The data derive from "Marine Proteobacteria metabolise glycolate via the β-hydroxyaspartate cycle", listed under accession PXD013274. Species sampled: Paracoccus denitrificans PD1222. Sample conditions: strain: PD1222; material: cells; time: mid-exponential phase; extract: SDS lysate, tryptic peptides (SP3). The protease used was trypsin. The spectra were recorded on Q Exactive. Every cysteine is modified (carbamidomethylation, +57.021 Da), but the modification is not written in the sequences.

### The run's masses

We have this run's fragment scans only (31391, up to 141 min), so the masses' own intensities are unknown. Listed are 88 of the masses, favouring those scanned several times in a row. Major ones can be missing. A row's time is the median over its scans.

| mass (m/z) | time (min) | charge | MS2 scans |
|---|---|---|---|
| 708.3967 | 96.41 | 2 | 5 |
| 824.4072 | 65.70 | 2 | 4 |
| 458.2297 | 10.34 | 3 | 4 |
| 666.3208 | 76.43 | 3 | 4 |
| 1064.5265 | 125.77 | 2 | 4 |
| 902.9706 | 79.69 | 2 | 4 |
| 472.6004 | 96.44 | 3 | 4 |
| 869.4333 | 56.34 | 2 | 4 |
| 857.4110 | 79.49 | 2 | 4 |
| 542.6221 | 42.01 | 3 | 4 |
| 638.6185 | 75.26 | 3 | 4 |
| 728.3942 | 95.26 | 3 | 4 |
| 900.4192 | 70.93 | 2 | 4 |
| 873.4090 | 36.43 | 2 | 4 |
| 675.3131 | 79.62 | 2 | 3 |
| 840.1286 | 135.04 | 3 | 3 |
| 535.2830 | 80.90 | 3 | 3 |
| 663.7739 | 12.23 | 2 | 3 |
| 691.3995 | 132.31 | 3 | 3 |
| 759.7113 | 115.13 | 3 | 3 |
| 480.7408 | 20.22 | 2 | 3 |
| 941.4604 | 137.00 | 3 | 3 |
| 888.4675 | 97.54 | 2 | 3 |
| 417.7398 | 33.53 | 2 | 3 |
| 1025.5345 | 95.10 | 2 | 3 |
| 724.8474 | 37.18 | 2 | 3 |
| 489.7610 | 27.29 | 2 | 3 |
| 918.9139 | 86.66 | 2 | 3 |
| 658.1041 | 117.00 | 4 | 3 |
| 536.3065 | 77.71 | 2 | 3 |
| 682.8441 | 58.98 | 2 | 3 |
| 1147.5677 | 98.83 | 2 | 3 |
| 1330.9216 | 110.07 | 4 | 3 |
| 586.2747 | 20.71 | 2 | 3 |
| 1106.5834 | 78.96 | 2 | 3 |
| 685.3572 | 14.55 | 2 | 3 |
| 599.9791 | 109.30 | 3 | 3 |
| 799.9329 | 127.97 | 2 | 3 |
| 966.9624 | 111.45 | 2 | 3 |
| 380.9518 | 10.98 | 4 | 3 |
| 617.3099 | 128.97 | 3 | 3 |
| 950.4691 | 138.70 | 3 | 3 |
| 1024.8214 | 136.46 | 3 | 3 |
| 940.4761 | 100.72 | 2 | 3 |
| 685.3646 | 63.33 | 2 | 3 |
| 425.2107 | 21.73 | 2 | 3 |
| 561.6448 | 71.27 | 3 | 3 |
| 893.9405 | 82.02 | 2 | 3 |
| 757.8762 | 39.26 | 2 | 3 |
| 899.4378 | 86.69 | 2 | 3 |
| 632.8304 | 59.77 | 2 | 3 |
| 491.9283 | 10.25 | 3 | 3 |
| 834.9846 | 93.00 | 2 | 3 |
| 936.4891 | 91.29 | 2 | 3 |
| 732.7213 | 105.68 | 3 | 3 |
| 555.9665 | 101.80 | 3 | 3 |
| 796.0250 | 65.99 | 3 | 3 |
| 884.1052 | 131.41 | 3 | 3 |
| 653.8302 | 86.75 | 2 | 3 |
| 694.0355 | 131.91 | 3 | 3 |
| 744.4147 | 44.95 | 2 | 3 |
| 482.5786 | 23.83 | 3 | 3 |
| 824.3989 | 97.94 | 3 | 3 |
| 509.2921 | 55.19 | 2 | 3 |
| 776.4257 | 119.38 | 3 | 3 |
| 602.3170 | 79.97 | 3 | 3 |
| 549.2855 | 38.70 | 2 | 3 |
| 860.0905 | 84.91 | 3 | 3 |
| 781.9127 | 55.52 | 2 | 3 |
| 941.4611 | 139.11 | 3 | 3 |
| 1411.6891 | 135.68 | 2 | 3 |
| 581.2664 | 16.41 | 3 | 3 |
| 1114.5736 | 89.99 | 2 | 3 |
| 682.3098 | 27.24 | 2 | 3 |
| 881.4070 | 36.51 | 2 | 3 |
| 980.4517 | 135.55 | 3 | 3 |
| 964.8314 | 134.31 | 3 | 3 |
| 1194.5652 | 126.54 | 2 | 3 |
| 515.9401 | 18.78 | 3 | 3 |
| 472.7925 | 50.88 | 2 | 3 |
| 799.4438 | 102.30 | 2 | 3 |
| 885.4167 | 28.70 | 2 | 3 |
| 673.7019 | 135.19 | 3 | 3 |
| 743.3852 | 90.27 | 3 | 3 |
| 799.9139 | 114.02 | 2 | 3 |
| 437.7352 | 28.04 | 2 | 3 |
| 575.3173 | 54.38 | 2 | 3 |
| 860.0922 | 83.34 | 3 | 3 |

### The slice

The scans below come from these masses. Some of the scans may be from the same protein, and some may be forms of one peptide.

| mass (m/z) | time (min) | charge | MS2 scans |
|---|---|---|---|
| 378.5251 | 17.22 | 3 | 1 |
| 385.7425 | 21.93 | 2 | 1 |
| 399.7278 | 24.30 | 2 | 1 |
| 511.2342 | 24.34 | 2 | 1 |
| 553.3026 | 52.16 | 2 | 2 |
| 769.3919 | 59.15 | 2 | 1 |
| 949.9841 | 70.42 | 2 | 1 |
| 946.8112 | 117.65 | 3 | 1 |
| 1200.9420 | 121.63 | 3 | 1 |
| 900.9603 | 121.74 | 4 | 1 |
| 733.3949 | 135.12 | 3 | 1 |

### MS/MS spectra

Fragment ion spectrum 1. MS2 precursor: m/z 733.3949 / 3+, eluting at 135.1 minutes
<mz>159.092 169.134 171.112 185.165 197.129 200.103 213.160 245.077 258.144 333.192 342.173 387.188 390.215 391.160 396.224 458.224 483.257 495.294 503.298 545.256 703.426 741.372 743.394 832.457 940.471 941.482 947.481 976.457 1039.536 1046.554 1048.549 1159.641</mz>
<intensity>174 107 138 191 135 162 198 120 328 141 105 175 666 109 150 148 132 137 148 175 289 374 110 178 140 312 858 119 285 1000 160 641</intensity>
Peak identities:
333.192,y(2)
390.215,y(3)
503.298,y(4)
832.457,y(7)
947.481,y(8)
1046.554,y(9)
1159.641,y(10)
258.144,b(3)
387.188,b(4)
458.224,b(5)
545.256,b(6)
741.372,b(8)
940.471,b(10)
1039.536,b(11)
169.134,PV-28 internal
171.112,GL internal
185.165,VL-28 internal
197.129,PV internal
200.103,AQ internal
213.160,VL internal
245.077,DE internal
396.224,PVAQ internal
495.294,PVAQV internal
159.092,Imm-W
Peptide candidates:
- SGLEASPVAQVLVDESLLGWK | 0.99
From: Carbamoyl phosphate synthase large chain (carB, A1B380)

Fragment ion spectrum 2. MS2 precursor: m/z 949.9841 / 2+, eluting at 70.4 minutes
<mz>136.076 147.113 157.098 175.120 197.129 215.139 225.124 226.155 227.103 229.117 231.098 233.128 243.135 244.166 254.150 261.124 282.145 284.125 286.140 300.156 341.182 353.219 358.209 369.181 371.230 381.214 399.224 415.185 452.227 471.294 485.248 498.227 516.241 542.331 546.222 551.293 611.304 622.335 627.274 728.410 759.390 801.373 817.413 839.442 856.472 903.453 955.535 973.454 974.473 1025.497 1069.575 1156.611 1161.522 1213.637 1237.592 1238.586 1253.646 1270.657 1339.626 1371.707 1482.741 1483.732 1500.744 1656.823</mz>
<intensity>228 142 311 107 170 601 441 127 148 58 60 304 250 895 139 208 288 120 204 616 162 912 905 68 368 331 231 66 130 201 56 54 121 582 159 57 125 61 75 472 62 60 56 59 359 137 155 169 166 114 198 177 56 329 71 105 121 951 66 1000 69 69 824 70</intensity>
Peak identities:
147.113,y(1)
244.166,y(2)
358.209,y(3)
471.294,y(4)
542.331,y(5)
728.410,y(6)
856.472,y(7)
955.535,y(8)
1069.575,y(9)
1156.611,y(10)
1213.637,y(11)
1270.657,y(12)
1371.707,y(13)
1500.744,y(14)
1656.823,y(16)
243.135,b(2)
300.156,b(3)
399.224,b(4)
226.155,y(2)-18
341.182,y(3)-17
839.442,y(7)-17
1482.741,y(14)-18
1483.732,y(14)-17
225.124,b(2)-18
282.145,b(3)-18
381.214,b(4)-18
611.304,b(6)-18
1025.497,b(11)-18
1339.626,b(13)-18
215.139,a(2)
371.230,a(4)
157.098,GV internal
229.117,VE internal
231.098,ET internal
286.140,GVE internal
485.248,VQWA internal
Peptide candidates:
- EIGVETGGSNVQWAINPK | 0.99
From: Carbamoyl phosphate synthase large chain (carB, A1B380)

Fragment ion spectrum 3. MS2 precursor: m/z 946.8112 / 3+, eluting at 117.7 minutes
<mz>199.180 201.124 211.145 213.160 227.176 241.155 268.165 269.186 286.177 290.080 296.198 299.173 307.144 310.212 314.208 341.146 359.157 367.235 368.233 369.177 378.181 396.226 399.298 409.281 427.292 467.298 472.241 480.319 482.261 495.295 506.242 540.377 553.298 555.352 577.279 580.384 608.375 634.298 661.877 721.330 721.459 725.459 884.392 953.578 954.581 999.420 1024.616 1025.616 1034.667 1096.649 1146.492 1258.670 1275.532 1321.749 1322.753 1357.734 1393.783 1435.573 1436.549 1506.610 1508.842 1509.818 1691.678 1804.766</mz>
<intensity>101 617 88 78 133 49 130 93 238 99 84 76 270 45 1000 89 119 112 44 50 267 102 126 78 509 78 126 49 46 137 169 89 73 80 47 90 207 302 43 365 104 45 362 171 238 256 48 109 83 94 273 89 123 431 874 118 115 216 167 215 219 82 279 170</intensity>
Peak identities:
307.144,y(2)
378.181,y(3)
506.242,y(4)
577.279,y(5)
634.298,y(6)
721.330,y(7)
884.392,y(8)
999.420,y(9)
1146.492,y(10)
1275.532,y(11)
1435.573,y(12)
1506.610,y(13)
1691.678,y(15)
1804.766,y(16)
201.124,b(2)
314.208,b(3)
427.292,b(4)
540.377,b(5)
725.459,b(8)
1034.667,b(11)
296.198,b(3)-18
409.281,b(4)-18
399.298,a(4)
199.180,IL-28 internal
211.145,PI internal
213.160,IV internal
227.176,IL internal
268.165,GPI internal
290.080,CE internal
299.173,IGQ internal
310.212,PIV internal
367.235,GPIV internal
480.319,PIVIG internal
608.375,PIVIGQ internal
Peptide candidates:
- SILIIGAGPIVIGQACEFDYSGAQACK | 0.99
From: Carbamoyl phosphate synthase large chain (carB, A1B380)
Likely also present: TALVDAPEAAPILAELAAR (2+), giving b(3) 286.177, y(9) 953.578, y(10) 1024.616, y(13) 1321.749

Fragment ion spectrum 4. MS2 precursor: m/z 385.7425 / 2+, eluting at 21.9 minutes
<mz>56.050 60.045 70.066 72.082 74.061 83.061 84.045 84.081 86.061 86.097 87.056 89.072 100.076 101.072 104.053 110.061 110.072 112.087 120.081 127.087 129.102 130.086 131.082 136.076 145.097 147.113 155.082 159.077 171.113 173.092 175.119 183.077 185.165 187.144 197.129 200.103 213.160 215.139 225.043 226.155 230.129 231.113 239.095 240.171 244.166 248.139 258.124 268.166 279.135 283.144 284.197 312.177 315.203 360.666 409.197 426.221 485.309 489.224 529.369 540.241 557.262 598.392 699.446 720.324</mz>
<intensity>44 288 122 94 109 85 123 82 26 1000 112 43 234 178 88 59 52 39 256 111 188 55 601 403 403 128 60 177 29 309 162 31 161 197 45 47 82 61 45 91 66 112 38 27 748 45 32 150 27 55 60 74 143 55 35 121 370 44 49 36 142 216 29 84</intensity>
Peak identities:
147.113,y(1)
244.166,y(2)
315.203,y(3)
485.309,y(5)
598.392,y(6)
699.446,y(7)
173.092,b(2)
129.102,y(1)-18
130.086,y(1)-17
226.155,y(2)-18
155.082,b(2)-18
268.166,b(3)-18
145.097,a(2)
171.113,VA internal
185.165,IV-28 internal
187.144,TI-28 internal
197.129,TI-18 internal
213.160,IV internal
215.139,TI internal
284.197,IVA internal
70.066,Imm-P
72.082,Imm-V
74.061,Imm-T
84.081,Imm-K-17
86.097,Imm-L/I
Peptide candidates:
- ATIVAAPK | 0.99
From: Carbamoyl phosphate synthase large chain (carB, A1B380)

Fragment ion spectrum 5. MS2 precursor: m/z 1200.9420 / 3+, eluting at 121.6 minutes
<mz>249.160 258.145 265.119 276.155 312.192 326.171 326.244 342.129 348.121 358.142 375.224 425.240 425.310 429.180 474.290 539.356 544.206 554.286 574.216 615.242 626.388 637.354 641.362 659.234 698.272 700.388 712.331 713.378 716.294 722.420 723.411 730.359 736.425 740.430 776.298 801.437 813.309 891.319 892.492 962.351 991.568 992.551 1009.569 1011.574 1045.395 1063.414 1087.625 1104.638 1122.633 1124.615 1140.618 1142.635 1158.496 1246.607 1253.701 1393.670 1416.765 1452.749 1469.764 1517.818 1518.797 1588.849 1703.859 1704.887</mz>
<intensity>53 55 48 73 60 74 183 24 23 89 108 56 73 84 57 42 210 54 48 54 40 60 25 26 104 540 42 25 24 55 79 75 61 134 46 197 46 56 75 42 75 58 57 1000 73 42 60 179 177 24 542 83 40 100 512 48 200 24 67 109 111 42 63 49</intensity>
Peak identities:
276.155,y(2)
375.224,y(3)
474.290,y(4)
700.388,y(6)
801.437,y(7)
1011.574,y(9)
1140.618,y(10)
1416.765,y(12)
1517.818,y(13)
1588.849,y(14)
1703.859,y(15)
326.244,b(3)
425.310,b(4)
539.356,b(5)
626.388,b(6)
740.430,b(7)
1009.569,b(10)
1253.701,b(12)
1469.764,b(14)
258.145,y(2)-18
722.420,b(7)-18
723.411,b(7)-17
991.568,b(10)-18
992.551,b(10)-17
1104.638,b(11)-18
1452.749,b(14)-17
265.119,TY internal
312.192,PIT internal
326.171,PEV internal
342.129,DPE internal
348.121,MTD internal
358.142,PEM internal
425.240,PEVV internal
429.180,PEMA internal
544.206,PEMAD internal
554.286,PEVVE internal
615.242,PEMADA internal
637.354,PITPEV internal
Peptide candidates:
- VILVNSNPATIMTDPEMADATYIEPITPEVVEK | 0.99
From: Carbamoyl phosphate synthase large chain (carB, A1B380)

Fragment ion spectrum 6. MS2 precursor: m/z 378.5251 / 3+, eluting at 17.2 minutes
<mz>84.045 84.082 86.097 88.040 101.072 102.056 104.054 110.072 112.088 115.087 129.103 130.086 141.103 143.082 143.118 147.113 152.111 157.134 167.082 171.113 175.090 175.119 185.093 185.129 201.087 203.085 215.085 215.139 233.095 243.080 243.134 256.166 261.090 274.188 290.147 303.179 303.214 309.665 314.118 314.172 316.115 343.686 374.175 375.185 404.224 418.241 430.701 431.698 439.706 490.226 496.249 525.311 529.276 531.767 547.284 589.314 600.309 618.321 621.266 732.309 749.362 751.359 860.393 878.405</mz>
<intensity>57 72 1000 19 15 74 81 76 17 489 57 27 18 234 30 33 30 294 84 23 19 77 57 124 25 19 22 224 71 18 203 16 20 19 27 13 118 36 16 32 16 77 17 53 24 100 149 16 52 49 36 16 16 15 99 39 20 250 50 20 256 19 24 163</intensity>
Peak identities:
147.113,y(1)
303.214,y(2)
152.111,y(2)(2+)
418.241,y(3)
547.284,y(4)
618.321,y(5)
309.665,y(5)(2+)
749.362,y(6)
375.185,y(6)(2+)
878.405,y(7)
439.706,y(7)(2+)
496.249,y(8)(2+)
531.767,y(9)(2+)
143.082,b(2)
256.166,b(3)
129.103,y(1)-18
130.086,y(1)-17
529.276,y(4)-18
600.309,y(5)-18
860.393,y(7)-18
430.701,y(7)-18(2+)
115.087,a(2)
157.134,AI-28 internal
175.090,MA-28 internal
185.129,AI internal
201.087,AE internal
203.085,MA internal
215.139,IE-28 internal
233.095,EM-28 internal
243.080,EM-18 internal
243.134,IE internal
261.090,EM internal
314.172,AIE internal
316.115,AED internal
374.175,IEM internal
84.045,Imm-E-18
84.082,Imm-K-17
86.097,Imm-L/I
88.040,Imm-D
102.056,Imm-E
104.054,Imm-M
112.088,Imm-R-17
Peptide candidates:
- AAIEMAEDRK | 0.99
From: Carbamoyl phosphate synthase large chain (carB, A1B380)

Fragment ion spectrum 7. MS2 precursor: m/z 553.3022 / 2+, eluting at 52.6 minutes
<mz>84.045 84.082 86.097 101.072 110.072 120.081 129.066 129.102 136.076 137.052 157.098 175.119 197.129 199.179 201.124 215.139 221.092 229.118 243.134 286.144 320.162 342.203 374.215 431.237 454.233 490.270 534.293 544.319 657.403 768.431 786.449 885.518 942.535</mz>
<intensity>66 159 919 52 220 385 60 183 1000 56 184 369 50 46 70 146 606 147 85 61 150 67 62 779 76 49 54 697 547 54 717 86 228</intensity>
Peak identities:
175.119,y(1)
374.215,y(3)
431.237,y(4)
544.319,y(5)
657.403,y(6)
786.449,y(7)
885.518,y(8)
942.535,y(9)
221.092,b(2)
320.162,b(3)
768.431,y(7)-18
129.066,GA internal
129.102,GV-28 internal
157.098,GV internal
201.124,VE-28 internal
215.139,EL-28 internal
229.118,VE internal
243.134,EL internal
342.203,VEL internal
84.045,Imm-E-18
86.097,Imm-L/I
101.072,Imm-Q
136.076,Imm-Y
Peptide candidates:
- YGVELIGAQR | 0.99
From: Carbamoyl phosphate synthase large chain (carB, A1B380)

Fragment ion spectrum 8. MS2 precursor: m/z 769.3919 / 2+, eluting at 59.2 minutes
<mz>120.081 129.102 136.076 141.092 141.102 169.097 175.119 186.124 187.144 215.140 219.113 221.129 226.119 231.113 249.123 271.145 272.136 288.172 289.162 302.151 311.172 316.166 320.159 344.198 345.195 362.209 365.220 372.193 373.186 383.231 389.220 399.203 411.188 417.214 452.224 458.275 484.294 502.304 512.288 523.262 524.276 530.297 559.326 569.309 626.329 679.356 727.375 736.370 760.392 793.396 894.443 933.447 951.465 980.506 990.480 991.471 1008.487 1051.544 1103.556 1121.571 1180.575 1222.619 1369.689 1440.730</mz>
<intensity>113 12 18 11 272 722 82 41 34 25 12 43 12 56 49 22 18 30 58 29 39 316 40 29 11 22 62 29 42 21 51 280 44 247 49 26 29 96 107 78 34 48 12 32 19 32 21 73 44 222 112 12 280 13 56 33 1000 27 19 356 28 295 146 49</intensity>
Peak identities:
175.119,y(1)
289.162,y(2)
452.224,y(3)
523.262,y(4)
679.356,y(6)
736.370,y(7)
793.396,y(8)
894.443,y(9)
951.465,y(10)
1008.487,y(11)
1121.571,y(12)
1222.619,y(13)
1369.689,y(14)
1440.730,y(15)
169.097,b(2)
316.166,b(3)
417.214,b(4)
530.297,b(5)
272.136,y(2)-17
933.447,y(10)-18
990.480,y(11)-18
1103.556,y(12)-18
399.203,b(4)-18
512.288,b(5)-18
569.309,b(6)-18
626.329,b(7)-18
727.375,b(8)-18
141.102,a(2)
288.172,a(3)
389.220,a(4)
502.304,a(5)
760.392,prec-18(2+)
187.144,TL-28 internal
215.140,TL internal
219.113,AF internal
221.129,FT-28 internal
231.113,FT-18 internal
249.123,FT internal
302.151,AFT-18 internal
320.159,AFT internal
344.198,FTL-18 internal
362.209,FTL internal
120.081,Imm-F
136.076,Imm-Y
Peptide candidates:
- PAFTLGGTGGGVAYNR | 0.99
From: Carbamoyl phosphate synthase large chain (carB, A1B380)

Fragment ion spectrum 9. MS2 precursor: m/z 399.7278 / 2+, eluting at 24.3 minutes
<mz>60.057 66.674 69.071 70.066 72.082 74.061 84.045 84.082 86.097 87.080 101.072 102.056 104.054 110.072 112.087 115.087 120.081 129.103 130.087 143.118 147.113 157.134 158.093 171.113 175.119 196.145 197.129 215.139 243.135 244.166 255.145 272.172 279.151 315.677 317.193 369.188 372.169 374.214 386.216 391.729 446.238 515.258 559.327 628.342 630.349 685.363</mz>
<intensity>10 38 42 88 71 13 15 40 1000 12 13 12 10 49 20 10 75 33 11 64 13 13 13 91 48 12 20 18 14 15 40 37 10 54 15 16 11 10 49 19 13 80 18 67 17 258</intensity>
Peak identities:
175.119,y(1)
272.172,y(2)
386.216,y(3)
515.258,y(4)
628.342,y(5)
685.363,y(6)
171.113,b(2)
158.093,y(1)-17
255.145,y(2)-17
369.188,y(3)-17
143.118,a(2)
215.139,LE-28 internal
243.135,LE internal
70.066,Imm-P
84.045,Imm-E-18
86.097,Imm-L/I
102.056,Imm-E
112.087,Imm-R-17
Peptide candidates:
- IGLENPR | 0.99
From: Carbamoyl phosphate synthase large chain (carB, A1B380)

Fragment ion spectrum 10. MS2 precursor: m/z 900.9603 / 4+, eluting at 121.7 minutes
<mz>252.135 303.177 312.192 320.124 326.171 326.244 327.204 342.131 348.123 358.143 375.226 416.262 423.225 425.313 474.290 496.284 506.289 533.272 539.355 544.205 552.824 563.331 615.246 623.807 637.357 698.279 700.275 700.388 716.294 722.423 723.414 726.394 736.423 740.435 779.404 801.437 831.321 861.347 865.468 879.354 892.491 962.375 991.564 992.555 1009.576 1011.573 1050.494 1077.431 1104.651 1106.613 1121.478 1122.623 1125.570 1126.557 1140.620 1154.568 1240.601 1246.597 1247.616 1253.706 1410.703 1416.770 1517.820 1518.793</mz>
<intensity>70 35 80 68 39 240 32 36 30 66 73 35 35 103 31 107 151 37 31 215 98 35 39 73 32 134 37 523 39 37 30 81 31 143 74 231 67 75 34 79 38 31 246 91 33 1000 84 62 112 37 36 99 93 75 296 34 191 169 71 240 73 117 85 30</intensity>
Same neutral mass as scan 5, at another charge and at about the same time. The peaks in common include scan 5's y(3), y(4), y(6), y(7), y(9), y(10), y(12) and y(13).
Peak identities:
375.226,y(3)
474.290,y(4)
700.388,y(6)
801.437,y(7)
1011.573,y(9)
506.289,y(9)(2+)
1140.620,y(10)
1416.770,y(12)
1517.820,y(13)
326.244,b(3)
425.313,b(4)
539.355,b(5)
740.435,b(7)
1009.576,b(10)
1253.706,b(12)
1122.623,y(10)-18
722.423,b(7)-18
723.414,b(7)-17
991.564,b(10)-18
992.555,b(10)-17
1104.651,b(11)-18
312.192,PIT internal
326.171,PEV internal
327.204,LVN internal
342.131,DPE internal
348.123,MTD internal
358.143,PEM internal
544.205,PEMAD internal
615.246,PEMADA internal
637.357,PITPEV internal
Peptide candidates:
- VILVNSNPATIMTDPEMADATYIEPITPEVVEK | 0.90
From: Carbamoyl phosphate synthase large chain (carB, A1B380)

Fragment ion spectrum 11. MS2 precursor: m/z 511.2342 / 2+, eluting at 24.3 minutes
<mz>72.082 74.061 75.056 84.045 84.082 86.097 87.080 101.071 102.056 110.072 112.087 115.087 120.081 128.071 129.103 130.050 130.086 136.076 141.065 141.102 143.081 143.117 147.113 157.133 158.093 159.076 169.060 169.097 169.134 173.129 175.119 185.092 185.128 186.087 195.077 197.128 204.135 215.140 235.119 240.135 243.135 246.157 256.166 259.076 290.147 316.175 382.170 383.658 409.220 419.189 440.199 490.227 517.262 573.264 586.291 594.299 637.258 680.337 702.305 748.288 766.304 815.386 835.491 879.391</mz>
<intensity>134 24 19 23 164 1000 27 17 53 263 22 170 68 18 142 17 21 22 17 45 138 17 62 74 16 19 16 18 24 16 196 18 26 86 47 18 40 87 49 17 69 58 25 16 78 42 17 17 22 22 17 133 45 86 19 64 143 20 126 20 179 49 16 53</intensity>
Against scan 6, the neutral mass is about 112.10 Da lighter. Recurring here: scan 6's b(2) and b(3). Shifted by that mass, divided by the ion's charge: that scan's y(6) to 637.258 (y(5) here), y(7) to 766.304 (y(6) here), y(7)(2+) to 383.658 (y(6)(2+) here), y(8)(2+) to 440.199 (y(7)(2+) here).
Peak identities:
175.119,y(1)
290.147,y(2)
419.189,y(3)
490.227,y(4)
637.258,y(5)
766.304,y(6)
383.658,y(6)(2+)
879.391,y(7)
440.199,y(7)(2+)
143.081,b(2)
256.166,b(3)
158.093,y(1)-17
573.264,y(5)-64
702.305,y(6)-64
748.288,y(6)-18
815.386,y(7)-64
115.087,a(2)
157.133,AI-28 internal
185.128,AI internal
215.140,IE-28 internal
243.135,IE internal
84.045,Imm-E-18
86.097,Imm-L/I
102.056,Imm-E
112.087,Imm-R-17
Peptide candidates:
- AAIEM(ox)AEDR | 0.99
From: Carbamoyl phosphate synthase large chain (carB, A1B380)

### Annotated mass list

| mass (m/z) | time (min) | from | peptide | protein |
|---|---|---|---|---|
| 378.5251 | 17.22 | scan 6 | AAIEMAEDRK | carB |
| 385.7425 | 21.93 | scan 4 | ATIVAAPK | carB |
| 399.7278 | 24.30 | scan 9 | IGLENPR | carB |
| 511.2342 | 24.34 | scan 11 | AAIEM(ox)AEDR | carB |
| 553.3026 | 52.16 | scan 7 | YGVELIGAQR | carB |
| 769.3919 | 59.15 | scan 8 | PAFTLGGTGGGVAYNR | carB |
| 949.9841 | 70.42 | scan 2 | EIGVETGGSNVQWAINPK | carB |
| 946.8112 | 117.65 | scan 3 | SILIIGAGPIVIGQACEFDYSGAQACK | carB |
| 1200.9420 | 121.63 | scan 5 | VILVNSNPATIMTDPEMADATYIEPITPEVVEK | carB |
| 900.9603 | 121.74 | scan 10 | VILVNSNPATIMTDPEMADATYIEPITPEVVEK | carB |
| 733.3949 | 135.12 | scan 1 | SGLEASPVAQVLVDESLLGWK | carB |

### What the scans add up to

- Scans 1, 2, 3, 4, 5, 6, 7, 8, 9, 10 and 11: 10 peptides of Carbamoyl phosphate synthase large chain (carB, A1B380). These scans cover residues 9-35, 44-76, 111-130, 139-153, 183-198, 207-227 and 287-304 of its 1110 residues.